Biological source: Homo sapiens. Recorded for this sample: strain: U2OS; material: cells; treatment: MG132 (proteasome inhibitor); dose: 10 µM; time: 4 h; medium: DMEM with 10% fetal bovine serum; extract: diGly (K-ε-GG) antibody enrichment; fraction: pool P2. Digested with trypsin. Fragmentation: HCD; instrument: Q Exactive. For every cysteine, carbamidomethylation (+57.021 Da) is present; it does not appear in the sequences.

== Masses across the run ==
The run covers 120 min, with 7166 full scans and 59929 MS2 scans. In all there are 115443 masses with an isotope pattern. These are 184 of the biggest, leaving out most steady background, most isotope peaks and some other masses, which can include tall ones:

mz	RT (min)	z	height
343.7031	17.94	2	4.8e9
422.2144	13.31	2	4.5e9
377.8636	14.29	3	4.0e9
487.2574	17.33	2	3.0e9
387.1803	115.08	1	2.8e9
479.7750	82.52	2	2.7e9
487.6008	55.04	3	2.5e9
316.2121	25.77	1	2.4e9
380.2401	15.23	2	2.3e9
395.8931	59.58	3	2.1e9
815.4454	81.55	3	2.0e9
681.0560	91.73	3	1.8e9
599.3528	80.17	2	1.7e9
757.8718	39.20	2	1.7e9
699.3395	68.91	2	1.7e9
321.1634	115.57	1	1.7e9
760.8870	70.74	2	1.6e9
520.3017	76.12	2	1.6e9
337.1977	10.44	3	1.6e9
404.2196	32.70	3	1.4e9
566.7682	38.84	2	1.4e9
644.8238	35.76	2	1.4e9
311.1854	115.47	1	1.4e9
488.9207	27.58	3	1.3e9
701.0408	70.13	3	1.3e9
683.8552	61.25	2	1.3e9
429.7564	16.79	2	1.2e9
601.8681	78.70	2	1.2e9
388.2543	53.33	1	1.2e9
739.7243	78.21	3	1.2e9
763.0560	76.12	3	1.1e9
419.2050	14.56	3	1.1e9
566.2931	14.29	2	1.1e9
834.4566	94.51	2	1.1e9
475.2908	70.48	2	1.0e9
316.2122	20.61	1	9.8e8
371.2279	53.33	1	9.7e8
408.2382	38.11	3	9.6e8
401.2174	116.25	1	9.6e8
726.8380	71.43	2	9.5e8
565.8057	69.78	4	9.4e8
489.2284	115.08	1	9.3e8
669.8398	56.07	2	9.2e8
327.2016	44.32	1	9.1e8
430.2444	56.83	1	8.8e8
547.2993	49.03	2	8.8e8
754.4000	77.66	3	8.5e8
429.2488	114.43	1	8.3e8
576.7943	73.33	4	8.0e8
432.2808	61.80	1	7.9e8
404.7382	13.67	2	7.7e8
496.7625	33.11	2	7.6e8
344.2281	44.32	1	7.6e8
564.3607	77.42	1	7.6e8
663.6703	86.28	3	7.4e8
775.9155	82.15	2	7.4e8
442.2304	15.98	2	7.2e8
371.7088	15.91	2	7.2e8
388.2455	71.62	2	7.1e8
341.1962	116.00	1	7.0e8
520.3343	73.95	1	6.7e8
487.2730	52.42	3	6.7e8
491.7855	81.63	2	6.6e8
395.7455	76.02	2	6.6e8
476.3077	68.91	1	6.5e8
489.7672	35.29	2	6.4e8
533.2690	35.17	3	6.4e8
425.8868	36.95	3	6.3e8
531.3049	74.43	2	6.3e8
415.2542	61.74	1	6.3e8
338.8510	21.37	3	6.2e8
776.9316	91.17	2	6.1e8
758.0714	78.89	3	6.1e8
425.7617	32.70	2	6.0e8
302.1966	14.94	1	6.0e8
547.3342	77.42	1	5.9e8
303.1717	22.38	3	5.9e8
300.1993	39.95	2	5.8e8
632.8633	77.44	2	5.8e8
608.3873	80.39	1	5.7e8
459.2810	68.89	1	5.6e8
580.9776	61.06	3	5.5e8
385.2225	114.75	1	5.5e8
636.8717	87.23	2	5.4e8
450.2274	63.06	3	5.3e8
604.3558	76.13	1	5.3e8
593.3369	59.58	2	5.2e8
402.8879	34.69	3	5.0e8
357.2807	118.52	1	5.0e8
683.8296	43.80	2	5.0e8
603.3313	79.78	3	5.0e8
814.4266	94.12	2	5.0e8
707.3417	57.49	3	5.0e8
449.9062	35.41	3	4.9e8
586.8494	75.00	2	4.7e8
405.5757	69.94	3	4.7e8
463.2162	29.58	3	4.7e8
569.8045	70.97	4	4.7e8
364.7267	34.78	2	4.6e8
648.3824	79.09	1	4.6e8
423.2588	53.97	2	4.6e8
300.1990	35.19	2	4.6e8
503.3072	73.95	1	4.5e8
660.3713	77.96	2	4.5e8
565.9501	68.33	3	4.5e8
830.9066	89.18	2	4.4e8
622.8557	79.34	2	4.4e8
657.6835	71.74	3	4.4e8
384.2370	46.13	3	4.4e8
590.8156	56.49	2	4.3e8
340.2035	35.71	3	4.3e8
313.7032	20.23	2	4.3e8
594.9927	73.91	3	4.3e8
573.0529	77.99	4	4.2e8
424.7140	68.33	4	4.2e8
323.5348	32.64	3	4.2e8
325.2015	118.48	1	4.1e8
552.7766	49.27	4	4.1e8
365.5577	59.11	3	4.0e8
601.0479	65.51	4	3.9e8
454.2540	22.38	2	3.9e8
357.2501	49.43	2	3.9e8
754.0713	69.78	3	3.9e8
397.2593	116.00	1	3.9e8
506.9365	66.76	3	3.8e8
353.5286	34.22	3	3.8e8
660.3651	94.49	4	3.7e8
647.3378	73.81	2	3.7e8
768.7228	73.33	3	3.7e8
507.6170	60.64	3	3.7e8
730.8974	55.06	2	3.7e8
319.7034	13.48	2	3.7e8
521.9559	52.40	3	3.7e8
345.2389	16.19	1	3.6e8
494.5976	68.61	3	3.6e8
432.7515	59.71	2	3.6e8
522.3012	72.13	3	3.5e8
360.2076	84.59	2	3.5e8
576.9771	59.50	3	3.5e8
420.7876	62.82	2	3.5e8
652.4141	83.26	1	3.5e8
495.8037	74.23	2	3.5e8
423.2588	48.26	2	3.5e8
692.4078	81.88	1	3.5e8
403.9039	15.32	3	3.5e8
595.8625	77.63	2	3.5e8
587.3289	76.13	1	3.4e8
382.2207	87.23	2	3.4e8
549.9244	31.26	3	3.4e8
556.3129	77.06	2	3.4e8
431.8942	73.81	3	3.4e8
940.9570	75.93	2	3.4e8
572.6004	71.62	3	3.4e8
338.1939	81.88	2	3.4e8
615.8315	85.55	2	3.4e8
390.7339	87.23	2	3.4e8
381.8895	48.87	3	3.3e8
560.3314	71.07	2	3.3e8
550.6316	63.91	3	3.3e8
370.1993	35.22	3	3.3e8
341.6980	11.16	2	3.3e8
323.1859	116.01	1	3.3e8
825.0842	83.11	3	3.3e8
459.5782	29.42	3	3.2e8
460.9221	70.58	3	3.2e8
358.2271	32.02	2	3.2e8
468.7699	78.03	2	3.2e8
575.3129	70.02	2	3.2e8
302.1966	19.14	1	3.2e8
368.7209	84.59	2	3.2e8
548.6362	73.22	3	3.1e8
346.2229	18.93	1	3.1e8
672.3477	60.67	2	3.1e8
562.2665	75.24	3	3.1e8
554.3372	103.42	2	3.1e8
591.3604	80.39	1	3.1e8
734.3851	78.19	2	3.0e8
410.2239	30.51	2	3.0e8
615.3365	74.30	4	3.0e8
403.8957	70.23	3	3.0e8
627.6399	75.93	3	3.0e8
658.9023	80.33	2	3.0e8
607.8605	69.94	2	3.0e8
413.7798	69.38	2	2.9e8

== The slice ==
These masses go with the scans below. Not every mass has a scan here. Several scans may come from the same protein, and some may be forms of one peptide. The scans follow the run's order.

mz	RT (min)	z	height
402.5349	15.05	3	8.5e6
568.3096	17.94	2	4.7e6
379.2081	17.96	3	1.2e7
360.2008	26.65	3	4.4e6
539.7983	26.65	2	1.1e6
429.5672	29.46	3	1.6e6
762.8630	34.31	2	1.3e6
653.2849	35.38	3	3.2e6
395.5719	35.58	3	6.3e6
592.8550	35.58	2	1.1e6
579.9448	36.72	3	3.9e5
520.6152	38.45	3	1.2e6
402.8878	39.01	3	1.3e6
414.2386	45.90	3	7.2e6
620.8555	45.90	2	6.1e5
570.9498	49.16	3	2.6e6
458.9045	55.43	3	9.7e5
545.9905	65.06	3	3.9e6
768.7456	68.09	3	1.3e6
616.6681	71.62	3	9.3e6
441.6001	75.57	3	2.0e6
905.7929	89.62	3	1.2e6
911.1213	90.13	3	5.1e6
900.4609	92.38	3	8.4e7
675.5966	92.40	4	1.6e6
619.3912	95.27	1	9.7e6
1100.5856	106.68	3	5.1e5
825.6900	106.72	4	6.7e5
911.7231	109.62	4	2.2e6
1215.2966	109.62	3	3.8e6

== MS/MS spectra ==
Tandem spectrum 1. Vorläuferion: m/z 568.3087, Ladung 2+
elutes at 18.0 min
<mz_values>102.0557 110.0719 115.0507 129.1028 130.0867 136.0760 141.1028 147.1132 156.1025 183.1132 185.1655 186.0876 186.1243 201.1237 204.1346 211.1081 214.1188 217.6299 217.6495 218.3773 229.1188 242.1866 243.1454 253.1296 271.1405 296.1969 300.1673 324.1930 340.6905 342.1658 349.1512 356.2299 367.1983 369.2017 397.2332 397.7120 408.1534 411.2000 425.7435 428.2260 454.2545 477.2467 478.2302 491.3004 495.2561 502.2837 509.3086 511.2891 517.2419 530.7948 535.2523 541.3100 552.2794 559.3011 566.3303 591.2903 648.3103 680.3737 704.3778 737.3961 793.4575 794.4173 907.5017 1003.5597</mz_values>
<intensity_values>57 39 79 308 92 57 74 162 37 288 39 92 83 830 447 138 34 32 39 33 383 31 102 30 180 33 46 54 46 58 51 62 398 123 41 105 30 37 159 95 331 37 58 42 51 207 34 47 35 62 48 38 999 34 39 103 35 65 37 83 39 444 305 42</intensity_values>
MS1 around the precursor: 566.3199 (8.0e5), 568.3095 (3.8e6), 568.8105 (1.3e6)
Hits:
1. EVIK[GG]GQYGK - very strong
Protein: Synaptojanin-2 (SYNJ2, O15056)
Labelled peaks:
a1	102.0557
y1-H2O	129.1028
y1-NH3	130.0867
imm(Y)	136.0760
y1	147.1132
GQ internal	186.0876
y2-H2O	186.1243
a2	201.1237
y2	204.1346
b2-H2O	211.1081
b2	229.1188
K[GG]G internal	300.1673
b3-H2O	324.1930
GQY internal	349.1512
IK[GG] internal	356.2299
y3	367.1983
y6^2+	397.7120
K[GG]GQ internal	428.2260
y7^2+	454.2545
y4-H2O	477.2467
y4-NH3	478.2302
y4	495.2561
y5-NH3	535.2523
IK[GG]GQ internal	541.3100
y5	552.2794
parent-H2O^2+	559.3011
b4-H2O	566.3303
K[GG]GQY internal	591.2903
y6	794.4173
y7	907.5017

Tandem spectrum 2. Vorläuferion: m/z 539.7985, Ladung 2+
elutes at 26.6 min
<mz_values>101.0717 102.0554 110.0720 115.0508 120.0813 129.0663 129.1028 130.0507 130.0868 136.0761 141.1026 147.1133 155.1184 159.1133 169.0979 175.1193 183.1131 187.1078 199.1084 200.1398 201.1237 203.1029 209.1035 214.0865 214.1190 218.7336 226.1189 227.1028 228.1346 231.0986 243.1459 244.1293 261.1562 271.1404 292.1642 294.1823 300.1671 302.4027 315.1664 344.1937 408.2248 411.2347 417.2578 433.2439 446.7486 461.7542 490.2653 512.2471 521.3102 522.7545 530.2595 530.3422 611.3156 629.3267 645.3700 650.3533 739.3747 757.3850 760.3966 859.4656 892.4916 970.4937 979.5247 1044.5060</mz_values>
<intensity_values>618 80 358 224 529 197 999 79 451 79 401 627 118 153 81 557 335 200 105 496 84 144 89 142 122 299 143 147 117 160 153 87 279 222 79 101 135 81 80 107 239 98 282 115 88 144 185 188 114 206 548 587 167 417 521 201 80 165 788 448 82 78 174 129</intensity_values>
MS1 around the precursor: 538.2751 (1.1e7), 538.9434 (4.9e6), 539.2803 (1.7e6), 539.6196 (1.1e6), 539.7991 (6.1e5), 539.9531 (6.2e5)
Hits:
1. VSK[GG]EIFNK - very strong
Protein: Exosome complex component RRP46 (EXOSC5, Q9NQT4)
Labelled peaks:
imm(E)	102.0554
imm(F)	120.0813
y1-H2O	129.1028
y1-NH3	130.0868
y1	147.1133
a2	159.1133
b2-H2O	169.0979
b2	187.1078
y2-H2O	243.1459
y2-NH3	244.1293
y2	261.1562
y3	408.2248
b3-H2O	411.2347
y6^2+	446.7486
y7^2+	490.2653
y4	521.3102
y5	650.3533
y6	892.4916
y7	979.5247

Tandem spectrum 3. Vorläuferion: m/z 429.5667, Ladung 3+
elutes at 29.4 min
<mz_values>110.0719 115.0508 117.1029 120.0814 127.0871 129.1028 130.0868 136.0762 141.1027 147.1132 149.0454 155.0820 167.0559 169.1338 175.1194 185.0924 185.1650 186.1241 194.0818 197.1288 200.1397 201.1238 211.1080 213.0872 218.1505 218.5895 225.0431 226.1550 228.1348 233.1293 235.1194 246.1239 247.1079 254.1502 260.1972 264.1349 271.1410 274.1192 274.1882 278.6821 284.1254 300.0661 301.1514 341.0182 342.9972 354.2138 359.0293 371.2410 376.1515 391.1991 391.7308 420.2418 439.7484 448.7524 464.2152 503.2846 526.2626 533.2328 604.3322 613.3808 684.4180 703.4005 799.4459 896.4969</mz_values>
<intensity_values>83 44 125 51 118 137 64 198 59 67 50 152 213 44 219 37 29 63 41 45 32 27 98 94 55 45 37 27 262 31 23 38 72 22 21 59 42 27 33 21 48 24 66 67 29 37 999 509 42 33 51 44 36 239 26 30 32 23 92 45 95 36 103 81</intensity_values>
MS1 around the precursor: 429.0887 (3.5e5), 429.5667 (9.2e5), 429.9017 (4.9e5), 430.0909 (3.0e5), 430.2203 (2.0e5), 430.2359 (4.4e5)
Hits:
1. VQYPDAK[GG]PVR - very strong
Protein: E3 ubiquitin-protein ligase ARIH1 (ARIH1, Q9Y4X5)
Labelled peaks:
imm(Y)	136.0762
y1	175.1194
y3^2+	186.1241
a2	200.1397
b2-NH3	211.1080
b2	228.1348
y2	274.1882
PDA internal	284.1254
y3-NH3	354.2138
y3	371.2410
YPD internal	376.1515
b3	391.1991
y7-H2O^2+	439.7484
y7^2+	448.7524
PDAK[GG] internal	526.2626
y4	613.3808
y5	684.4180
y6	799.4459
y7	896.4969

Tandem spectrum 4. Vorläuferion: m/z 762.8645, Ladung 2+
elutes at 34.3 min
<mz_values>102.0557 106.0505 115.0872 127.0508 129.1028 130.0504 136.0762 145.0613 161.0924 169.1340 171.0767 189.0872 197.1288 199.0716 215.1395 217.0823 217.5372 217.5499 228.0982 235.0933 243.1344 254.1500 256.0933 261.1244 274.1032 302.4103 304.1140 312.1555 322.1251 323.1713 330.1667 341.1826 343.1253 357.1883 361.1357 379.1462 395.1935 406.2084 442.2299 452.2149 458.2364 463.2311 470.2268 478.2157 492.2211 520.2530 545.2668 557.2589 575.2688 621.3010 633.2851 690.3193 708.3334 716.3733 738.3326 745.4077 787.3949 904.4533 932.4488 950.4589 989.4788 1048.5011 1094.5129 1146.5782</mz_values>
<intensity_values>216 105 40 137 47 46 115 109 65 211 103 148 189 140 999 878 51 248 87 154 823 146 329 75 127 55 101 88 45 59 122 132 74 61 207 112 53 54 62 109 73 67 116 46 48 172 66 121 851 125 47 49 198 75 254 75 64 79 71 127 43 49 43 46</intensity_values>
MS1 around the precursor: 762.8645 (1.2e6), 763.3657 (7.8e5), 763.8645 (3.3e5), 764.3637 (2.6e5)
Hits:
1. LESTGGK[GG]YPVGSES - very strong
Protein: Activity-regulated cytoskeleton-associated protein (ARC, Q7LC44)
Labelled peaks:
imm(E)	102.0557
y1	106.0505
GS-H2O internal	127.0508
imm(Y)	136.0762
GS internal	145.0613
ST-CO internal	161.0924
PV-CO internal	169.1340
ST-H2O internal	171.0767
ST internal	189.0872
PV internal	197.1288
a2	215.1395
y2-H2O	217.0823
y2	235.0933
b2	243.1344
PVG internal	254.1500
GSE-H2O internal	256.0933
YP internal	261.1244
GSE internal	274.1032
y3-H2O	304.1140
b3-H2O	312.1555
y3	322.1251
b3	330.1667
PVGS internal	341.1826
GGK[GG] internal	357.1883
y4-H2O	361.1357
y4	379.1462
K[GG]Y internal	406.2084
TGGK[GG] internal	458.2364
GK[GG]Y internal	463.2311
b5-H2O	470.2268
y5	478.2157
GGK[GG]Y internal	520.2530
y6-H2O	557.2589
y6	575.2688
y12-NH3^2+	633.2851
y7	738.3326
b7	787.3949
b8-H2O	932.4488
b8	950.4589
y10	1094.5129
b10	1146.5782

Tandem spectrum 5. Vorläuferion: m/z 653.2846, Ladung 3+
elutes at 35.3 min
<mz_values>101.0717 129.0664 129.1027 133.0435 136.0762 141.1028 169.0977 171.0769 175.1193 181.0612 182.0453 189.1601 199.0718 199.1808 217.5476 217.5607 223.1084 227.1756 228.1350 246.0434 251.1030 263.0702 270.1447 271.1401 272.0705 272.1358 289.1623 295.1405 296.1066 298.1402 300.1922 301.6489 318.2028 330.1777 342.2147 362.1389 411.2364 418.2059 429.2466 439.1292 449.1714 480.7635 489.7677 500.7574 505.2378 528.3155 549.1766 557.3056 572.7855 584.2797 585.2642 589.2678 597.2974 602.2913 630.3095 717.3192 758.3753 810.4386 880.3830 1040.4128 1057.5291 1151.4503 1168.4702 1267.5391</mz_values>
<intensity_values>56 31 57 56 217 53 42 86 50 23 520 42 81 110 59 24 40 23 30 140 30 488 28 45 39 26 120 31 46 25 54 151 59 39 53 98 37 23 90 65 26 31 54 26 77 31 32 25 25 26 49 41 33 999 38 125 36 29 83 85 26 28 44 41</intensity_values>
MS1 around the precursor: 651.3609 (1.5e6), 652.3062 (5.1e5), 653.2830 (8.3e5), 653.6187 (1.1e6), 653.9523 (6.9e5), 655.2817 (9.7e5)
Hits:
1. DM[Oxidation]VSK[GG]VQCYDPSENR - very strong
Protein: Kelch-like protein 25 (KLHL25, Q9H0H3)
Labelled peaks:
imm(Q)	101.0717
imm(C(cam))	133.0435
imm(Y)	136.0762
y1	175.1193
b2-CH4SO	199.0718
VQ internal	228.1350
b2	263.0702
y2-NH3	272.1358
y2	289.1623
b3-CH4SO	298.1402
y5^2+	301.6489
SK[GG] internal	330.1777
K[GG]V internal	342.2147
b3	362.1389
VSK[GG]-H2O internal	411.2364
y3	418.2059
VSK[GG] internal	429.2466
CYD internal	439.1292
b4	449.1714
y4	505.2378
VSK[GG]V internal	528.3155
SK[GG]VQ internal	557.3056
y5-H2O	584.2797
y5-NH3	585.2642
y5	602.2913
y6	717.3192
y7	880.3830
y8	1040.4128
y9-NH3	1151.4503
y9	1168.4702
y10	1267.5391

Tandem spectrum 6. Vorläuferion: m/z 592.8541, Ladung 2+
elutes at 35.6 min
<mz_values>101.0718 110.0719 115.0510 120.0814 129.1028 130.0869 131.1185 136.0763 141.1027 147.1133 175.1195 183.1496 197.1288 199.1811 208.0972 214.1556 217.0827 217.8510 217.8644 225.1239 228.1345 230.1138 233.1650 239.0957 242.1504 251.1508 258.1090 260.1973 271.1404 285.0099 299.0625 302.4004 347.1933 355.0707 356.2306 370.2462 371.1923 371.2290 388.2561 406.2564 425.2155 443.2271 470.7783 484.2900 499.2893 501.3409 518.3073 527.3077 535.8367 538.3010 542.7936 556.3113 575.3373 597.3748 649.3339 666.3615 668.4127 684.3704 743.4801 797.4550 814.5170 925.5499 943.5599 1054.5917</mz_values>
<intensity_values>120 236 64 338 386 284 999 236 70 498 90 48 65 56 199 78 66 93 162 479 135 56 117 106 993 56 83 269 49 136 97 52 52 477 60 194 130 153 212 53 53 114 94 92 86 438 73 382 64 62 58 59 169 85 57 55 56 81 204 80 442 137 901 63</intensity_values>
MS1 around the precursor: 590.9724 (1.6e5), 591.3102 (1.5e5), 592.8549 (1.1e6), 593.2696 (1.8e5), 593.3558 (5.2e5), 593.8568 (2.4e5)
Hits:
1. LQEAK[GG]LQIK - very strong
Protein: Cytoplasmic dynein 2 heavy chain 1 (DYNC2H1, Q8NCM8)
Labelled peaks:
imm(Q)	101.0718
y1-H2O	129.1028
y1-NH3	130.0869
y1	147.1133
a2	214.1556
b2-NH3	225.1239
QE-CO internal	230.1138
b2	242.1504
QE internal	258.1090
y2	260.1973
K[GG]L internal	356.2306
y3-H2O	370.2462
b3	371.1923
y3-NH3	371.2290
y3	388.2561
EAK[GG]-H2O internal	425.2155
EAK[GG] internal	443.2271
K[GG]LQ internal	484.2900
y4	501.3409
y8-H2O^2+	527.3077
EAK[GG]L internal	556.3113
K[GG]LQI internal	597.3748
b5-H2O	666.3615
b5	684.3704
y5	743.4801
b6	797.4550
y6	814.5170
y7-H2O	925.5499
y7	943.5599
y8-NH3	1054.5917

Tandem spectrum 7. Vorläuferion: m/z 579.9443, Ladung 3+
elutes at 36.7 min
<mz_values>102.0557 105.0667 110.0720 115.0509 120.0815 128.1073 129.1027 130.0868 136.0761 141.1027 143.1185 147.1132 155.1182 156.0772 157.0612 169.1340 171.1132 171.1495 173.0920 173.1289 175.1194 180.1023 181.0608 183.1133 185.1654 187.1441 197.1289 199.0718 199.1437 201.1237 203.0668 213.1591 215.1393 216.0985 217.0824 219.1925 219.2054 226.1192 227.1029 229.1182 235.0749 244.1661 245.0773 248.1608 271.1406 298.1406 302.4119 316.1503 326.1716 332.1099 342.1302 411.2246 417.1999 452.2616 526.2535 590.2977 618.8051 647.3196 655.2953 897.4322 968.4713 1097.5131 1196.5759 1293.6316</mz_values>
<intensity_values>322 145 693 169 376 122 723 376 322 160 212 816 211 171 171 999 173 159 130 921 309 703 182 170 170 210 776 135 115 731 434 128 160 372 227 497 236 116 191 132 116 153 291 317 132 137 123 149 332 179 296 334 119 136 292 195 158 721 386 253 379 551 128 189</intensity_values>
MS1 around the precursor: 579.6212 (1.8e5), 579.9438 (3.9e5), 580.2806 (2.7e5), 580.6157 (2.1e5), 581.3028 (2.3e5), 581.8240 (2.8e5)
Hits:
1. LSDEPVEAK[GG]EDYTK - very strong
Protein: Ribonuclease H2 subunit B (RNASEH2B, Q5TBB1)
Labelled peaks:
imm(E)	102.0557
y1-H2O	129.1027
y1-NH3	130.0868
imm(Y)	136.0761
y1	147.1132
a2	173.1289
b2-H2O	183.1133
b2	201.1237
y2	248.1608
b3-H2O	298.1406
b3	316.1503
EPV internal	326.1716
SDE internal	332.1099
DEP internal	342.1302
y3	411.2246
y4	526.2535
y10^2+	647.3196
y5	655.2953
y6	897.4322
y7	968.4713
y8	1097.5131
y9	1196.5759
y10	1293.6316

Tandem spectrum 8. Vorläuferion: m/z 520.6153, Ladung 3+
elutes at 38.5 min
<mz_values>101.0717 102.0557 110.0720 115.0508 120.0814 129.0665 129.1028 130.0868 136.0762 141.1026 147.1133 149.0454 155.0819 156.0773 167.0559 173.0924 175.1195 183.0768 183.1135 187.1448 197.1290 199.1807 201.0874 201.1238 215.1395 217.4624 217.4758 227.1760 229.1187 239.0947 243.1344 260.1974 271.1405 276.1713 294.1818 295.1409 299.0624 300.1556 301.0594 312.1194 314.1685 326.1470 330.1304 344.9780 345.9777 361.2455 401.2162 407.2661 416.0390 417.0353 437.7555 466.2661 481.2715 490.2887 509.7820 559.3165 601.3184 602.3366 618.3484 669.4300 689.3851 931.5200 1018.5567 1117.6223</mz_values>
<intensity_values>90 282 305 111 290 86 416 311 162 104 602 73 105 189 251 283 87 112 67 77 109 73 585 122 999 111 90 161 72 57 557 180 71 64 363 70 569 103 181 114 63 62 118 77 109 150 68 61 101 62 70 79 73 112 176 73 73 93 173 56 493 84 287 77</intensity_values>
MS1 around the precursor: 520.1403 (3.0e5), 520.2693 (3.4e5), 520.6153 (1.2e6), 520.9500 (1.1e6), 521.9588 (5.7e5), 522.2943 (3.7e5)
Hits:
1. LEAEVSK[GG]AQETIK - very strong
Protein: Cytoplasmic dynein 2 heavy chain 1 (DYNC2H1, Q8NCM8)
Labelled peaks:
imm(Q)	101.0717
imm(E)	102.0557
y1-H2O	129.1028
y1-NH3	130.0868
y1	147.1133
a2	215.1395
b2	243.1344
y2	260.1974
AEV internal	300.1556
EAE-H2O internal	312.1194
b3	314.1685
EAE internal	330.1304
y3	361.2455
SK[GG]A internal	401.2162
y7^2+	466.2661
y4	490.2887
y8^2+	509.7820
y9^2+	559.3165
y5-NH3	601.3184
y5	618.3484
y6	689.3851
y7	931.5200
y8	1018.5567
y9	1117.6223

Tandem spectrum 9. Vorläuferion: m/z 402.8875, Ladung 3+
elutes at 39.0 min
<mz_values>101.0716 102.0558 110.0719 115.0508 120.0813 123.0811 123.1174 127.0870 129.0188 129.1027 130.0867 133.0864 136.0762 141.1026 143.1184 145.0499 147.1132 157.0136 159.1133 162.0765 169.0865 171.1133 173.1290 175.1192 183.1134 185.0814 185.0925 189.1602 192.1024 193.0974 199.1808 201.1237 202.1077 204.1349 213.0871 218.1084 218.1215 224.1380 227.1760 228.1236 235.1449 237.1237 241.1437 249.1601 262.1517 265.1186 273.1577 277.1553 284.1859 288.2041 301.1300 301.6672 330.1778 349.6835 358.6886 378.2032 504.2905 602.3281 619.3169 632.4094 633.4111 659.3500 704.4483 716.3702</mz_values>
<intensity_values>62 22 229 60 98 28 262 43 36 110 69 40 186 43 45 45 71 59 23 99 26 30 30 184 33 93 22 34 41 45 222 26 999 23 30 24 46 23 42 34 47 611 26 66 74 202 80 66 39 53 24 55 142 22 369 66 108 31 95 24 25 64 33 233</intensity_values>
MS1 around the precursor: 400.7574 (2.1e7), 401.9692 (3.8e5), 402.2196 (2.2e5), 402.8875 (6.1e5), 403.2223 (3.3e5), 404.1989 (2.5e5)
Hits:
1. TYLLPDK[GG]SR - very strong
Protein: Synaptotagmin-like protein 4 (SYTL4, Q96C24)
Labelled peaks:
imm(Y)	136.0762
y1	175.1192
a2	237.1237
y2	262.1517
b2	265.1186
y6^3+	277.1553
y5-H2O^2+	349.6835
y5^2+	358.6886
b3	378.2032
y3	504.2905
y4	619.3169
y5	716.3702

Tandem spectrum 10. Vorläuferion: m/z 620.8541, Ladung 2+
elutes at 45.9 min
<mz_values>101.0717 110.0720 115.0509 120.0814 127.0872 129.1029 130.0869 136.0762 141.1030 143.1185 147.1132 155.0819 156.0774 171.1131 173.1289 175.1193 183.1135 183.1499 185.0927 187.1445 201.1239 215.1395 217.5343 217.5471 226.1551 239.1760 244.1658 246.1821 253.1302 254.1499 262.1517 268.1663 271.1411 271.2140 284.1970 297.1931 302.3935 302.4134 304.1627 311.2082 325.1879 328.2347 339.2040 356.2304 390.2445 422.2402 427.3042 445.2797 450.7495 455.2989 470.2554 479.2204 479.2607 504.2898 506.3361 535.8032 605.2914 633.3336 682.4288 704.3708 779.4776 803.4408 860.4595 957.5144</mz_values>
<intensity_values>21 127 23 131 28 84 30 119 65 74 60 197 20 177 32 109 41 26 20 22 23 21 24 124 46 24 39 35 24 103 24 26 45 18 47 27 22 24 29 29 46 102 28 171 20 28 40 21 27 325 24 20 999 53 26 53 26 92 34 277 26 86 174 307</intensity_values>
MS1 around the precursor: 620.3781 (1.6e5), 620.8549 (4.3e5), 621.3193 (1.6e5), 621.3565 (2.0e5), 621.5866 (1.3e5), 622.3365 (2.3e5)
Hits:
1. IGLPGVAEK[GG]SR - very strong
Protein: Exosome complex component RRP46 (EXOSC5, Q9NQT4)
Labelled peaks:
PG-CO internal	127.0872
a2	143.1185
PG internal	155.0819
b2	171.1131
y1	175.1193
PGV internal	254.1499
y2	262.1517
GLP internal	268.1663
b3	284.1970
GLPG internal	325.1879
y8-H2O^2+	470.2554
y8^2+	479.2607
y3	504.2898
y9^2+	535.8032
y4	633.3336
y5	704.3708
y6	803.4408
y7	860.4595
y8	957.5144

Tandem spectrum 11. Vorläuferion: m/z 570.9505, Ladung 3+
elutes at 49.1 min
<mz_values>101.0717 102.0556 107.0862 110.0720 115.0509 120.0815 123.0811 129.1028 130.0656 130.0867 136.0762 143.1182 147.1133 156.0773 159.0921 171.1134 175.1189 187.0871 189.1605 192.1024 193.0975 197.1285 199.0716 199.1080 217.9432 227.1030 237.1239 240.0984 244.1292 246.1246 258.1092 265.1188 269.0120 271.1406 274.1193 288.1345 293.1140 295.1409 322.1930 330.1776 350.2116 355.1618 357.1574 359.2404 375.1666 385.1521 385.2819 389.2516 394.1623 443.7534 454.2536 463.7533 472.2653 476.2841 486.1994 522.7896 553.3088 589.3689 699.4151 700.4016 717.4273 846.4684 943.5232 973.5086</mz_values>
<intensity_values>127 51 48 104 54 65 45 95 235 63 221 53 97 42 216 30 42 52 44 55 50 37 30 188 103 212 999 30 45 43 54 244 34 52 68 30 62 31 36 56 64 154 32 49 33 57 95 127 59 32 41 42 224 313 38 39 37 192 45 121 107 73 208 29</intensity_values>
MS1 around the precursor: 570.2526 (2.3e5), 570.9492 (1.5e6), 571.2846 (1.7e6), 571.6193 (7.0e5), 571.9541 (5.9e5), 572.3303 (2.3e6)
Hits:
1. TYESWTPEQISK[GG]K - very strong
Protein: Cytoplasmic dynein 2 heavy chain 1 (DYNC2H1, Q8NCM8)
Labelled peaks:
imm(Q)	101.0717
imm(E)	102.0556
y1-H2O	129.1028
y1-NH3	130.0867
imm(Y)	136.0762
y1	147.1133
imm(W)	159.0921
TP-CO internal	171.1134
TP internal	199.1080
PE internal	227.1030
a2	237.1239
EQ-H2O internal	240.0984
SW-CO internal	246.1246
EQ internal	258.1092
b2	265.1188
SW internal	274.1193
WT internal	288.1345
YE internal	293.1140
SK[GG] internal	330.1776
y5-H2O^2+	350.2116
PEQ internal	355.1618
SWT-H2O internal	357.1574
SWT internal	375.1666
y2	389.2516
b3	394.1623
y7-NH3^2+	463.7533
y7^2+	472.2653
y3	476.2841
y8^2+	522.7896
y4	589.3689
y5-H2O	699.4151
y5-NH3	700.4016
y5	717.4273
y6	846.4684
y7	943.5232

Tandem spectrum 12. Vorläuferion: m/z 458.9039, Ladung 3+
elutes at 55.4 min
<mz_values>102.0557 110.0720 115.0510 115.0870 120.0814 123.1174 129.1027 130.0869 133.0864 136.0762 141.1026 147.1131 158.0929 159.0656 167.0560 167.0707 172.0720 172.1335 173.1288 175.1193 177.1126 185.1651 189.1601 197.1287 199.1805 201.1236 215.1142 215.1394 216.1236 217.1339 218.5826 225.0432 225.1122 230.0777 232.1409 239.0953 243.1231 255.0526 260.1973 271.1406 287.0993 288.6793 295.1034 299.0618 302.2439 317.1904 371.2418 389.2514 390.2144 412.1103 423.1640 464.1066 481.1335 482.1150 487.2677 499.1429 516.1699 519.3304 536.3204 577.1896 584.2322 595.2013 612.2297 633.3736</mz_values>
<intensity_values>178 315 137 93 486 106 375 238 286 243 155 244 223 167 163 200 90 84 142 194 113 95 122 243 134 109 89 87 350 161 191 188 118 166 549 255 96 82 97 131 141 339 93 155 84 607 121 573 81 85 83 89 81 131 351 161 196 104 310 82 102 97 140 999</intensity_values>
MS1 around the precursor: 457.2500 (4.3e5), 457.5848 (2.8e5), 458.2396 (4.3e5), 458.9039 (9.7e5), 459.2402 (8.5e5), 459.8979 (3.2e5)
Hits:
1. NDNGDLLPFK[GG]K - very strong
Protein: 1-acyl-sn-glycerol-3-phosphate acyltransferase beta (AGPAT2, O15120)
Labelled peaks:
imm(F)	120.0814
y1-H2O	129.1027
y1-NH3	130.0869
y1	147.1131
b2	230.0777
DNG internal	287.0993
y4^2+	317.1904
y2-H2O	371.2418
y2	389.2514
PFK[GG] internal	487.2677
b5-NH3	499.1429
b5	516.1699
y3	536.3204
b6-NH3	612.2297
y4	633.3736

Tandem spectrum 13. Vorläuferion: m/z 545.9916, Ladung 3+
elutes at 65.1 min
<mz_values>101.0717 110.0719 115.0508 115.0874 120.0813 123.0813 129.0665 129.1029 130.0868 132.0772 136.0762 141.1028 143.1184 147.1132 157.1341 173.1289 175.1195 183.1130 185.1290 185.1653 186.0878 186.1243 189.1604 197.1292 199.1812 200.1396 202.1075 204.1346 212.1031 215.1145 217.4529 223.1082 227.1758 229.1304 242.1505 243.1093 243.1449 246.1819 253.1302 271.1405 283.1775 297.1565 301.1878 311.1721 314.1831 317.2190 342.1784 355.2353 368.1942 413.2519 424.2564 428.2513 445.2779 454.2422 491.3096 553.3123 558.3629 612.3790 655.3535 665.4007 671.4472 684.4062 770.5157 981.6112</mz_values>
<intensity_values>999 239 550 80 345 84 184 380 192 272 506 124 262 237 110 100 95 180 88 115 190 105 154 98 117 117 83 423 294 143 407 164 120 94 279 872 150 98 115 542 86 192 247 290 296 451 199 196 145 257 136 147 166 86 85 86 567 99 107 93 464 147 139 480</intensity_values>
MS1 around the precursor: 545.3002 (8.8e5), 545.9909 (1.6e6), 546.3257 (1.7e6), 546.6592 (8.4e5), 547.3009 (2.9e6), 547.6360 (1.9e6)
Hits:
1. GGQVAK[GG]PNVILQIGK - very strong
Protein: Activity-regulated cytoskeleton-associated protein (ARC, Q7LC44)
Labelled peaks:
imm(Q)	101.0717
b2	115.0508
y1-H2O	129.1029
y1-NH3	130.0868
y1	147.1132
y2-H2O	186.1243
y2	204.1346
a3	215.1145
b3	243.1093
PNV internal	311.1721
a4	314.1831
y3	317.2190
b4	342.1784
ILQ internal	355.2353
b7-NH3^2+	368.1942
VAK[GG] internal	413.2519
PNVI internal	424.2564
y4-NH3	428.2513
y4	445.2779
K[GG]PN internal	454.2422
y9^2+	491.3096
K[GG]PNV internal	553.3123
y5	558.3629
y10^2+	612.3790
b6	655.3535
PNVILQ internal	665.4007
y6	671.4472
y7	770.5157
y9	981.6112

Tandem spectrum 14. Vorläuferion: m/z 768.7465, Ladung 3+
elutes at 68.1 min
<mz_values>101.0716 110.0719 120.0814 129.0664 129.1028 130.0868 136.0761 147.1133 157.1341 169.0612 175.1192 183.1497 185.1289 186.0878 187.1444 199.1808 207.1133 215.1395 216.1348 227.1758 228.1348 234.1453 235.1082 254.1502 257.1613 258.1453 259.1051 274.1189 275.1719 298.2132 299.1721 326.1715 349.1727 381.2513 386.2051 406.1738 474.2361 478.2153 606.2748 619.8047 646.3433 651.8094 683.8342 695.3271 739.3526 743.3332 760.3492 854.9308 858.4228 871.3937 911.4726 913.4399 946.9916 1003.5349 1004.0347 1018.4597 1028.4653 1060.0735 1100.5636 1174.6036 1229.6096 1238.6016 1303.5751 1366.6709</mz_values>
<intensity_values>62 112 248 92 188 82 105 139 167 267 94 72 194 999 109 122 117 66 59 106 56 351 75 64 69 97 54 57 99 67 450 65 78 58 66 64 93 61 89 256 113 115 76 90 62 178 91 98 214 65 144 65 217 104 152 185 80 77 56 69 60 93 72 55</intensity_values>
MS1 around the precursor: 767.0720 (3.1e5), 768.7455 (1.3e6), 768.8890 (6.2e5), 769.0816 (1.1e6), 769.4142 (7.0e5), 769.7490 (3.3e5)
Hits:
1. GQLLALTIQHEK[GG]PDLEEQK - very strong
Protein: Cytoplasmic dynein 2 heavy chain 1 (DYNC2H1, Q8NCM8)
Labelled peaks:
imm(Q)	101.0716
imm(H)	110.0719
y1-H2O	129.1028
y1-NH3	130.0868
y1	147.1133
LA-CO internal	157.1341
b2-NH3	169.0612
LA internal	185.1289
b2	186.0878
LT-CO internal	187.1444
LL-CO internal	199.1808
LT internal	215.1395
LL internal	227.1758
y2-H2O	257.1613
y2-NH3	258.1453
y2	275.1719
LLA internal	298.2132
b3	299.1721
PDL internal	326.1715
y3-H2O	386.2051
y5	646.3433
y10^2+	683.8342
y11-NH3^2+	739.3526
y13^2+	854.9308
y7	858.4228
y14^2+	911.4726
y15^2+	946.9916
y16^2+	1003.5349
y16^2+ iso1	1004.0347
y17^2+	1060.0735
y8	1100.5636
y9	1229.6096
y10	1366.6709

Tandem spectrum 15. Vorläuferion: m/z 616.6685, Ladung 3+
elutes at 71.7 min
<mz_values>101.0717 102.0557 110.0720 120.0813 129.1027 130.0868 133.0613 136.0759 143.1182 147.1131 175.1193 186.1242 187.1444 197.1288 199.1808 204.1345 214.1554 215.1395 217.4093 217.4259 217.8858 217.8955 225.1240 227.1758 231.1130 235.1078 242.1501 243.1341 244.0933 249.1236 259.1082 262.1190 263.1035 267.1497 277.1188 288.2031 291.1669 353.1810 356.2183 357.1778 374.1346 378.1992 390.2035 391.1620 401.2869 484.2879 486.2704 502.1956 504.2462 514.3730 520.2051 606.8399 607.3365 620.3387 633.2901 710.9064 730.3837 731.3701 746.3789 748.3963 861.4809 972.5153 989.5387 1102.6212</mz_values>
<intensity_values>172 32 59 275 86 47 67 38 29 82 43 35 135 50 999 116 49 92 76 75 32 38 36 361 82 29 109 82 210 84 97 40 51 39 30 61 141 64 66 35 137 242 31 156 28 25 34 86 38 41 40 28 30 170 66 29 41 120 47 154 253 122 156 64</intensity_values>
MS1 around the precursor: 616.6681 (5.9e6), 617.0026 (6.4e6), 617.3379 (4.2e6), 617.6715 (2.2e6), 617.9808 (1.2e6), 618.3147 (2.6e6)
Hits:
1. LLEFDQLQLQK[GG]SSGK - very strong
Protein: Synaptojanin-2 (SYNJ2, O15056)
Labelled peaks:
imm(Q)	101.0717
imm(E)	102.0557
imm(F)	120.0813
y1-H2O	129.1027
y1-NH3	130.0868
y1	147.1131
y2-H2O	186.1242
a2	199.1808
y2	204.1345
QL-CO internal	214.1554
LE-CO internal	215.1395
LE-H2O internal	225.1240
b2	227.1758
FD-CO internal	235.1078
QL internal	242.1501
LE internal	243.1341
DQ internal	244.0933
EF-CO internal	249.1236
EF-H2O internal	259.1082
FD internal	263.1035
EF internal	277.1188
y3	291.1669
b3	356.2183
DQL internal	357.1778
y4	378.1992
LEF internal	390.2035
FDQ internal	391.1620
LQK[GG] internal	484.2879
y8-H2O^2+	486.2704
FDQL internal	504.2462
EFDQ internal	520.2051
y10-H2O^2+	606.8399
y10-NH3^2+	607.3365
y5	620.3387
y6-H2O	730.3837
y6-NH3	731.3701
b6	746.3789
y6	748.3963
y7	861.4809
y8-NH3	972.5153
y8	989.5387
y9	1102.6212

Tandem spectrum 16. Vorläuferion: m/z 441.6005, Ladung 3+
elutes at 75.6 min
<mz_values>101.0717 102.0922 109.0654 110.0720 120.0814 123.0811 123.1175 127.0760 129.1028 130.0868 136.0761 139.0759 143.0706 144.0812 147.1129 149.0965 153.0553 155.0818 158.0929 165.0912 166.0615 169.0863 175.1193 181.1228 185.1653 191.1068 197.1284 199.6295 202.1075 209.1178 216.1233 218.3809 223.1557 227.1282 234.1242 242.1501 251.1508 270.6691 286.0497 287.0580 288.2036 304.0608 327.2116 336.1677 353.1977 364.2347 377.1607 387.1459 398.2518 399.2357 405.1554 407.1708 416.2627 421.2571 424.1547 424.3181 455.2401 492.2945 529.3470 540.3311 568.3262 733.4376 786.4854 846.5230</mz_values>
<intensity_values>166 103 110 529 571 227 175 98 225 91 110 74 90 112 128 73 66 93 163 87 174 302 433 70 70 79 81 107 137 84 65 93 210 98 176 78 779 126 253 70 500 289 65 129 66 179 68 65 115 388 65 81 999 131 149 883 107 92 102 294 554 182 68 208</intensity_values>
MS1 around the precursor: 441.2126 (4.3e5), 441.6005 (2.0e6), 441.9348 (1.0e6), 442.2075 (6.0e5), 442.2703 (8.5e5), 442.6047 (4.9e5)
Hits: unidentified

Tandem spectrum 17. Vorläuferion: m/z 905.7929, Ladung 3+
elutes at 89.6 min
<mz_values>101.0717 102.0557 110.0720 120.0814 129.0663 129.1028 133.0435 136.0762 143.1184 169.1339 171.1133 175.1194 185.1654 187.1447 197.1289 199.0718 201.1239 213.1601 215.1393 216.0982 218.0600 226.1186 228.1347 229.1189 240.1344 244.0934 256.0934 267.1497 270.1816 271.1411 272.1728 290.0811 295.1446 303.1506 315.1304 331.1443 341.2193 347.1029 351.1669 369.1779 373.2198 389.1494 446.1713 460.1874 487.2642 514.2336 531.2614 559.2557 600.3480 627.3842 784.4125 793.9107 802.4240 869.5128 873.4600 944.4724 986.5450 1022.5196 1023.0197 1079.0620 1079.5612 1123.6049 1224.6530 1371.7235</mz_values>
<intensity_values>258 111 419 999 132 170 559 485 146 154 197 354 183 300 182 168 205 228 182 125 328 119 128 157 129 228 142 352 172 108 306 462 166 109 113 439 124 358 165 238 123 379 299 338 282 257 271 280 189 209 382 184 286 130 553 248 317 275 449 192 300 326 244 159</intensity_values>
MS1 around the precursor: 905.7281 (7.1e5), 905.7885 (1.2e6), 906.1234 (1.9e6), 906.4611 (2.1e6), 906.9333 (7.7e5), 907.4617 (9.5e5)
Hits:
1. LGCEVLGVSVDSQFTHLAW[Oxidation]INTPR - strong
Protein: Peroxiredoxin-2 (PRDX2, P32119)
Labelled peaks:
imm(Q)	101.0717
imm(E)	102.0557
imm(H)	110.0720
imm(F)	120.0814
imm(C(cam))	133.0435
a2	143.1184
b2	171.1133
y1	175.1194
VL-CO internal	185.1654
EV-CO internal	201.1239
VL internal	213.1601
SQ internal	216.0982
GC internal	218.0600
IN internal	228.1347
EV internal	229.1189
VLG internal	270.1816
y2	272.1728
CE internal	290.0811
a3	303.1506
b3	331.1443
GCE internal	347.1029
y3	373.2198
CEV internal	389.1494
GCEV internal	446.1713
b4	460.1874
y4	487.2642
a5	531.2614
b5	559.2557
y5	600.3480
y6-H2O	784.4125
y13^2+	793.9107
y6	802.4240
y7	873.4600
y16^2+	944.4724
y8	986.5450
y18^2+	1022.5196
y18^2+ iso1	1023.0197
y19^2+	1079.0620
y19^2+ iso1	1079.5612
y9	1123.6049
y10	1224.6530
y11	1371.7235

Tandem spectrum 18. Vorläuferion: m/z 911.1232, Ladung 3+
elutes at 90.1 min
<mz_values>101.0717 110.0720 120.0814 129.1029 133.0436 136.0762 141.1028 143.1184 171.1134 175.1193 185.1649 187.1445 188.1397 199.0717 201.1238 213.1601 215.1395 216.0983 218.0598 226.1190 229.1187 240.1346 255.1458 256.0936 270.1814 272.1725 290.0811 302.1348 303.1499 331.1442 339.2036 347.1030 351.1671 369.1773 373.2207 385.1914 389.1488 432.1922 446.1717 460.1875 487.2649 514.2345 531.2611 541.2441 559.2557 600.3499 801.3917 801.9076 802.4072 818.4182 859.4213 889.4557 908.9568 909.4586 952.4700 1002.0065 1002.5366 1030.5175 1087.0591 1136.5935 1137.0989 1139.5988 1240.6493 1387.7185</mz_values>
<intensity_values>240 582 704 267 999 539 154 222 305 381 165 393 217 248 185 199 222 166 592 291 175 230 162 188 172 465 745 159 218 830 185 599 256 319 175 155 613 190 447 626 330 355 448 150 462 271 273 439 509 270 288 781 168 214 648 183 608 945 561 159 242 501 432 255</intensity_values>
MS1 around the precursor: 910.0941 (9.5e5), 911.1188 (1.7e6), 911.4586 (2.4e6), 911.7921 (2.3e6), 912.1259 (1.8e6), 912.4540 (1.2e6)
Compared with scan 17, the neutral mass is about 15.99 Da heavier. The peaks in common include scan 17's b3, b4, b5, y1, y2, y3, y4 and y5. Shifted by that mass: scan 17's y6 to 818.4182, y7 to 889.4557, y8 to 1002.5366, y9 to 1139.5988, y10 to 1240.6493.
Hits:
1. LGCEVLGVSVDSQFTHLAW[Dioxidation]INTPR - strong
Protein: Peroxiredoxin-2 (PRDX2, P32119)
Labelled peaks:
imm(Q)	101.0717
imm(H)	110.0720
imm(F)	120.0814
imm(C(cam))	133.0436
a2	143.1184
b2	171.1134
y1	175.1193
VL-CO internal	185.1649
EV-CO internal	201.1238
VL internal	213.1601
SQ internal	216.0983
GC internal	218.0598
EV internal	229.1187
y2-NH3	255.1458
VLG internal	270.1814
y2	272.1725
CE internal	290.0811
SVD internal	302.1348
a3	303.1499
b3	331.1442
GCE internal	347.1030
y3	373.2207
CEV internal	389.1488
a4	432.1922
GCEV internal	446.1717
b4	460.1875
y4	487.2649
a5	531.2611
b5-H2O	541.2441
b5	559.2557
y5	600.3499
y6-NH3	801.3917
y13^2+	801.9076
y13^2+ iso1	802.4072
y6	818.4182
y14^2+	859.4213
y7	889.4557
y15^2+	908.9568
y15^2+ iso1	909.4586
y16^2+	952.4700
y17^2+	1002.0065
y8	1002.5366
y18^2+	1030.5175
y19^2+	1087.0591
y20^2+	1136.5935
y20^2+ iso1	1137.0989
y9	1139.5988
y10	1240.6493
y11	1387.7185

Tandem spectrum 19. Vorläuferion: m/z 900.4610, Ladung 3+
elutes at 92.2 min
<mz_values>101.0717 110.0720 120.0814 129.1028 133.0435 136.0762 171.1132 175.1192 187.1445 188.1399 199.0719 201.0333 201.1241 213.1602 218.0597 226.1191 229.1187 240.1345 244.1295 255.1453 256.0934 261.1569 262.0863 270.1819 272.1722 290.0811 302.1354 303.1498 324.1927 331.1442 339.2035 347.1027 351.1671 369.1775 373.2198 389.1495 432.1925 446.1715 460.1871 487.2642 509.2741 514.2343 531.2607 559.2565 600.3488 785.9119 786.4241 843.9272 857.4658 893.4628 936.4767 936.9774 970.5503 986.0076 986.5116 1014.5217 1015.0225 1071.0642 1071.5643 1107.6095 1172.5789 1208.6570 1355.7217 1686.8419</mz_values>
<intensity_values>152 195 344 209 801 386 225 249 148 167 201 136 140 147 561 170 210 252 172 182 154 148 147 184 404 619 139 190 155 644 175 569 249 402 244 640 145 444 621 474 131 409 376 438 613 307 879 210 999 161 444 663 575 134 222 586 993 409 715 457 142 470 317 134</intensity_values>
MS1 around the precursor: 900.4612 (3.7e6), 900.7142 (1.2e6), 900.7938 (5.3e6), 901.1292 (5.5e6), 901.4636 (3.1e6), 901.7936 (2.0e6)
Compared with scan 17, the neutral mass is about 16.00 Da lighter. Recurring here: scan 17's b3, b4, b5, y1, y2, y3, y4 and y5. Shifted by that mass: that scan's y6 to 786.4241, y7 to 857.4658, y8 to 970.5503, y9 to 1107.6095, y10 to 1208.6570.
Hits:
1. LGCEVLGVSVDSQFTHLAWINTPR - very strong
Protein: Peroxiredoxin-2 (PRDX2, P32119)
Labelled peaks:
imm(Q)	101.0717
imm(H)	110.0720
imm(F)	120.0814
imm(C(cam))	133.0435
b2	171.1132
y1	175.1192
EV-CO internal	201.1241
VL internal	213.1602
GC internal	218.0597
GVS-H2O internal	226.1191
EV internal	229.1187
GVS internal	244.1295
y2-NH3	255.1453
CE-CO internal	262.0863
VLG internal	270.1819
y2	272.1722
CE internal	290.0811
SVD internal	302.1354
a3	303.1498
b3	331.1442
GCE internal	347.1027
y3	373.2198
CEV internal	389.1495
a4	432.1925
GCEV internal	446.1715
b4	460.1871
y4	487.2642
a5	531.2607
b5	559.2565
y5	600.3488
y13^2+	785.9119
y6	786.4241
y7	857.4658
y16^2+	936.4767
y16^2+ iso1	936.9774
y8	970.5503
y17^2+	986.0076
y17^2+ iso1	986.5116
y19^2+	1071.0642
y19^2+ iso1	1071.5643
y9	1107.6095
y10	1208.6570
y11	1355.7217

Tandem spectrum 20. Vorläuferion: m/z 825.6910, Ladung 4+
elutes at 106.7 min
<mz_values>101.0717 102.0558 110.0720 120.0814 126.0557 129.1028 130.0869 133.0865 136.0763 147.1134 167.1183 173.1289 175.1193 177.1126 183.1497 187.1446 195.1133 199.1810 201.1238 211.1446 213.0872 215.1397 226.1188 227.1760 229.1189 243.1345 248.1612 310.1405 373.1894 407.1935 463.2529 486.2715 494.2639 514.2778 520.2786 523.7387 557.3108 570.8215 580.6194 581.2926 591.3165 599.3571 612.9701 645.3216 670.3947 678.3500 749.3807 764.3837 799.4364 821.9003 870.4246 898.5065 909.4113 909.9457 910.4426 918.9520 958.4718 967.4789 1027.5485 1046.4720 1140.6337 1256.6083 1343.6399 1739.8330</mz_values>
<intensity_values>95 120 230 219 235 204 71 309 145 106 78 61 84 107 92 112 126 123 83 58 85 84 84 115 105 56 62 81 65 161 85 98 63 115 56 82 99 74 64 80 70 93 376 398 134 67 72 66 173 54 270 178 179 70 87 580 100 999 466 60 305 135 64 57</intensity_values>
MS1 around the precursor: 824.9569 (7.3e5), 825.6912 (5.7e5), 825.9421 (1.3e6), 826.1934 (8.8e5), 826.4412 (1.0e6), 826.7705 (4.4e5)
Hits:
1. APQFLIEVELLLPPPDLASPLHCGTQSQTK - very strong
Protein: Fanconi anemia group G protein (FANCG, O15287)
Labelled peaks:
imm(Q)	101.0717
imm(E)	102.0558
imm(H)	110.0720
imm(F)	120.0814
y1-H2O	129.1028
y1-NH3	130.0869
y1	147.1134
PP-CO internal	167.1183
LP-CO internal	183.1497
PP internal	195.1133
LI-CO internal	199.1810
EV-CO internal	201.1238
LP internal	211.1446
PD internal	213.0872
IE-CO internal	215.1397
PQ internal	226.1188
LI internal	227.1760
EV internal	229.1189
IE internal	243.1345
y2	248.1612
PPD internal	310.1405
PQF internal	373.1894
PPPD internal	407.1935
y4	463.2529
PQFL internal	486.2715
PPDLA internal	494.2639
PPPDL internal	520.2786
y9^2+	523.7387
b5	557.3108
y16^3+	580.6194
PPDLAS internal	581.2926
y5	591.3165
PQFLI internal	599.3571
y17^3+	612.9701
y18^3+	645.3216
b6	670.3947
y7	749.3807
y14^2+	764.3837
b7	799.4364
y15^2+	821.9003
y16^2+	870.4246
b8	898.5065
y8	909.4113
y17-H2O^2+	909.9457
y17-NH3^2+	910.4426
y17^2+	918.9520
y18-H2O^2+	958.4718
y18^2+	967.4789
b9	1027.5485
y9	1046.4720
b10	1140.6337
y11	1256.6083
y12	1343.6399
y16	1739.8330

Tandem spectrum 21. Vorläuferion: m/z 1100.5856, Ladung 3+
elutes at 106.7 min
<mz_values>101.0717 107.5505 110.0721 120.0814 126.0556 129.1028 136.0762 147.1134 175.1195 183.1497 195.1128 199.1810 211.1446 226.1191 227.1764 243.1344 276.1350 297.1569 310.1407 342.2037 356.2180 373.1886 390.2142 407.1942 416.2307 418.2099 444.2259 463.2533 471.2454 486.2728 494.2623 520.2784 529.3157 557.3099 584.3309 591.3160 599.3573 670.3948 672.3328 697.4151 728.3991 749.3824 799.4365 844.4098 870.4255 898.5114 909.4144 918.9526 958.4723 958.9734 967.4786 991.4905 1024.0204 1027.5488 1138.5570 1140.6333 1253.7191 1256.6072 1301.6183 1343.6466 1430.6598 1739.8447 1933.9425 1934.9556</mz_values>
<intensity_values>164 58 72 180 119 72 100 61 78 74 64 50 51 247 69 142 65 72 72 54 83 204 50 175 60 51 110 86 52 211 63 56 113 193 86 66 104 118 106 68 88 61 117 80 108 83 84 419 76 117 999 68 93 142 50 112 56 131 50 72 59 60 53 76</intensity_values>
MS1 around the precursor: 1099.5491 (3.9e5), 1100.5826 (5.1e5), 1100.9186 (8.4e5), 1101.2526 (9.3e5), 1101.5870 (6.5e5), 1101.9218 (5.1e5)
Same neutral mass as scan 20, at another charge and at about the same time. Shared peaks include that scan's y7, y8, y11, y12, y16, y16^2+, y17^2+ and y18^2+.
Hits:
1. APQFLIEVELLLPPPDLASPLHCGTQSQTK - very strong
Protein: Fanconi anemia group G protein (FANCG, O15287)
Labelled peaks:
imm(Q)	101.0717
imm(H)	110.0721
imm(F)	120.0814
y1-H2O	129.1028
y1	147.1134
LP-CO internal	183.1497
PP internal	195.1128
LI-CO internal	199.1810
LP internal	211.1446
PQ internal	226.1191
LI internal	227.1764
IE internal	243.1344
QF internal	276.1350
b3	297.1569
PPD internal	310.1407
IEV internal	342.2037
LIE internal	356.2180
PQF internal	373.1886
PPPD internal	407.1942
a4	416.2307
b4	444.2259
y4	463.2533
IEVE internal	471.2454
PQFL internal	486.2728
PPDLA internal	494.2623
PPPDL internal	520.2784
a5	529.3157
b5	557.3099
y5	591.3160
PQFLI internal	599.3573
b6	670.3948
PQFLIE internal	728.3991
y7	749.3824
b7	799.4365
y16^2+	870.4255
b8	898.5114
y8	909.4144
y17^2+	918.9526
y18-H2O^2+	958.4723
y18-NH3^2+	958.9734
y18^2+	967.4786
y19^2+	1024.0204
b9	1027.5488
b10	1140.6333
b11	1253.7191
y11	1256.6072
y12	1343.6466
y16	1739.8447
y18	1933.9425
y18 iso1	1934.9556

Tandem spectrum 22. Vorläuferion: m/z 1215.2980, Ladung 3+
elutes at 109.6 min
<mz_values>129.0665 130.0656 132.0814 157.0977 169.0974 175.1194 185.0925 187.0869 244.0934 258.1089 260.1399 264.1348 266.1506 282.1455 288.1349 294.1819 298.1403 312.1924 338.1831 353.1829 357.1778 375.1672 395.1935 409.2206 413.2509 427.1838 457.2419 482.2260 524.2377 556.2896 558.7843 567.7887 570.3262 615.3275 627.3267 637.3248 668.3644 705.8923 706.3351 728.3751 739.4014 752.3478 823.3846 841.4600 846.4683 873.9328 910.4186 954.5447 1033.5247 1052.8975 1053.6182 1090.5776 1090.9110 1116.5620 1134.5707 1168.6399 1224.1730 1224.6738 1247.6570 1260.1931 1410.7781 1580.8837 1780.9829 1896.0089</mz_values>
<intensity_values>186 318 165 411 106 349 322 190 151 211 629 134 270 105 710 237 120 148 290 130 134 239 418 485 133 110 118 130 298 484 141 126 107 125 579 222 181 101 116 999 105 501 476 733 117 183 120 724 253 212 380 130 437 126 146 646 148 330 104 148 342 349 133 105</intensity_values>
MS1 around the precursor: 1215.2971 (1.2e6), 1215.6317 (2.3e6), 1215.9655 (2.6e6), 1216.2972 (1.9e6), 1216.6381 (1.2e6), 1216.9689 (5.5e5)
Hits:
1. TWSPPAEELDAPLTLQDAQGLK[GG]DVLLTAFAYR - strong
Protein: Fanconi anemia group G protein (FANCG, O15287)
Labelled peaks:
SP-CO internal	157.0977
PA internal	169.0974
y1	175.1194
SP internal	185.0925
QD internal	244.0934
a2	260.1399
SPP-H2O internal	264.1348
PPA internal	266.1506
SPP internal	282.1455
b2	288.1349
PLT-H2O internal	294.1819
PAE internal	298.1403
PLT internal	312.1924
y2	338.1831
SPPA internal	353.1829
LQD internal	357.1778
b3	375.1672
PPAE internal	395.1935
y3	409.2206
GLK[GG] internal	413.2509
PAEE internal	427.1838
K[GG]DV internal	457.2419
PPAEE internal	524.2377
y4	556.2896
LK[GG]DV internal	570.3262
y5	627.3267
PPAEEL internal	637.3248
PLTLQD internal	668.3644
y11^2+	705.8923
y6	728.3751
y7	841.4600
y14-NH3^2+	846.4683
y8	954.5447
y9	1053.6182
y29^3+	1090.5776
y29^3+ iso1	1090.9110
y10	1168.6399
y21^2+	1224.1730
y21^2+ iso1	1224.6738
y11	1410.7781
y13	1580.8837

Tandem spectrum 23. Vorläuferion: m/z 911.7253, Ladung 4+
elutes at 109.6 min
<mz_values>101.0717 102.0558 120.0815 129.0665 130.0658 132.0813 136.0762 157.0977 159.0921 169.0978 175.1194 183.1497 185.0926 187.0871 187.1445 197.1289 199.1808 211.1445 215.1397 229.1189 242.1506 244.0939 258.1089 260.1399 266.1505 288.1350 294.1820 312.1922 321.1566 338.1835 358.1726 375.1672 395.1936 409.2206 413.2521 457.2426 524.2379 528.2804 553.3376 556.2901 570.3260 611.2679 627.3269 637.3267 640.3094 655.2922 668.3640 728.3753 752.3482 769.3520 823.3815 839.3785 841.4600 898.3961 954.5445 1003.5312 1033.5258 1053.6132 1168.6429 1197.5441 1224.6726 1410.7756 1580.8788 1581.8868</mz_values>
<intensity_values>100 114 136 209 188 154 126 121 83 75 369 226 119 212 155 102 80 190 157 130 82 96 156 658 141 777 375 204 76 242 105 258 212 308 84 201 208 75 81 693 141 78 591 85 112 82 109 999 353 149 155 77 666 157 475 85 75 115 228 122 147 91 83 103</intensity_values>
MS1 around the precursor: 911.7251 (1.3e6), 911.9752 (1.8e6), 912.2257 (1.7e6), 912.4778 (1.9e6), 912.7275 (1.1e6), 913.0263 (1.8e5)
The same neutral mass as scan 22, in a different charge state and at about the same time. Recurring here: that scan's y5, y6, y7, y8, y9, y10, y11 and y13.
Hits:
1. TWSPPAEELDAPLTLQDAQGLK[GG]DVLLTAFAYR - very strong
Protein: Fanconi anemia group G protein (FANCG, O15287)
Labelled peaks:
imm(Q)	101.0717
imm(E)	102.0558
imm(F)	120.0815
imm(Y)	136.0762
SP-CO internal	157.0977
imm(W)	159.0921
PA internal	169.0978
y1	175.1194
PL-CO internal	183.1497
SP internal	185.0926
LT-CO internal	187.1445
LT-H2O internal	197.1289
PL internal	211.1445
LT internal	215.1397
LD internal	229.1189
LQ internal	242.1506
QD internal	244.0939
a2	260.1399
PPA internal	266.1505
b2	288.1350
PLT-H2O internal	294.1820
PLT internal	312.1922
y2-NH3	321.1566
y2	338.1835
K[GG]D internal	358.1726
b3	375.1672
PPAE internal	395.1936
y3	409.2206
GLK[GG] internal	413.2521
K[GG]DV internal	457.2426
PPAEE internal	524.2379
GLK[GG]D internal	528.2804
PLTLQ internal	553.3376
y4	556.2901
LK[GG]DV internal	570.3260
y5	627.3269
b6	640.3094
PAEELD internal	655.2922
PLTLQD internal	668.3640
y6	728.3753
b7	769.3520
y7	841.4600
b8	898.3961
y8	954.5445
y17-NH3^2+	1003.5312
y9	1053.6132
y10	1168.6429
b11	1197.5441
y11	1410.7756
y13	1580.8788
y13 iso1	1581.8868

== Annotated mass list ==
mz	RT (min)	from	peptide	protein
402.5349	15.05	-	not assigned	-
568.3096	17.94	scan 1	EVIK[GG]GQYGK	SYNJ2
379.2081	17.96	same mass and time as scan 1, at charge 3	EVIK[GG]GQYGK	SYNJ2
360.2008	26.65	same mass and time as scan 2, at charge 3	VSK[GG]EIFNK	EXOSC5
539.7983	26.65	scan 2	VSK[GG]EIFNK	EXOSC5
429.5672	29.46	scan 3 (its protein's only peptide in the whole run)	VQYPDAK[GG]PVR	ARIH1 (rests on one peptide)
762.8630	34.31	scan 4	LESTGGK[GG]YPVGSES	ARC
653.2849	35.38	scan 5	DM[Oxidation]VSK[GG]VQCYDPSENR	KLHL25
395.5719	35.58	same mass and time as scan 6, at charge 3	LQEAK[GG]LQIK	DYNC2H1
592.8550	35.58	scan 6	LQEAK[GG]LQIK	DYNC2H1
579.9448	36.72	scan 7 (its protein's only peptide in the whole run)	LSDEPVEAK[GG]EDYTK	RNASEH2B (rests on one peptide)
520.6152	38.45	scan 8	LEAEVSK[GG]AQETIK	DYNC2H1
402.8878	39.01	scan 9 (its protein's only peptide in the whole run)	TYLLPDK[GG]SR	SYTL4 (rests on one peptide)
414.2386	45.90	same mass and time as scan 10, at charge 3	IGLPGVAEK[GG]SR	EXOSC5
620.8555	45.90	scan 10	IGLPGVAEK[GG]SR	EXOSC5
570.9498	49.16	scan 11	TYESWTPEQISK[GG]K	DYNC2H1
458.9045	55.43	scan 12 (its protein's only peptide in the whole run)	NDNGDLLPFK[GG]K	AGPAT2 (rests on one peptide)
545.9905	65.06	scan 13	GGQVAK[GG]PNVILQIGK	ARC
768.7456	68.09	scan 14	GQLLALTIQHEK[GG]PDLEEQK	DYNC2H1
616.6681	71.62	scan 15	LLEFDQLQLQK[GG]SSGK	SYNJ2
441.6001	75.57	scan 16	not assigned	-
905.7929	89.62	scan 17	LGCEVLGVSVDSQFTHLAW[Oxidation]INTPR	PRDX2
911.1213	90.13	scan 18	LGCEVLGVSVDSQFTHLAW[Dioxidation]INTPR	PRDX2
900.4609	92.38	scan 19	LGCEVLGVSVDSQFTHLAWINTPR	PRDX2
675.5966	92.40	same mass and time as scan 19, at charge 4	LGCEVLGVSVDSQFTHLAWINTPR	PRDX2
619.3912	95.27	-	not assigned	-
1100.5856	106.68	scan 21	APQFLIEVELLLPPPDLASPLHCGTQSQTK	FANCG
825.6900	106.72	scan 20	APQFLIEVELLLPPPDLASPLHCGTQSQTK	FANCG
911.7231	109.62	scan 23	TWSPPAEELDAPLTLQDAQGLK[GG]DVLLTAFAYR	FANCG
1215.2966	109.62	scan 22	TWSPPAEELDAPLTLQDAQGLK[GG]DVLLTAFAYR	FANCG

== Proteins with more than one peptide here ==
- Scans 1 and 15: 2 peptides of Synaptojanin-2 (SYNJ2, O15056). These scans cover residues 48-56 and 750-764 of its 1496 residues.
- Scans 2 and 10: 2 peptides of Exosome complex component RRP46 (EXOSC5, Q9NQT4). These scans cover residues 66-73 and 84-94 of its 235 residues.
- Scans 4 and 13: 2 peptides of Activity-regulated cytoskeleton-associated protein (ARC, Q7LC44). These scans cover residues 19-33 and 130-143 of its 396 residues.
- Scans 6, 8, 11 and 14: 4 peptides of Cytoplasmic dynein 2 heavy chain 1 (DYNC2H1, Q8NCM8). These scans cover residues 3158-3170, 3401-3419, 3843-3855 and 4208-4216 of its 4307 residues.
- Scans 20, 21, 22 and 23: 2 peptides of Fanconi anemia group G protein (FANCG, O15287). These scans cover residues 183-214 and 318-347 of its 622 residues.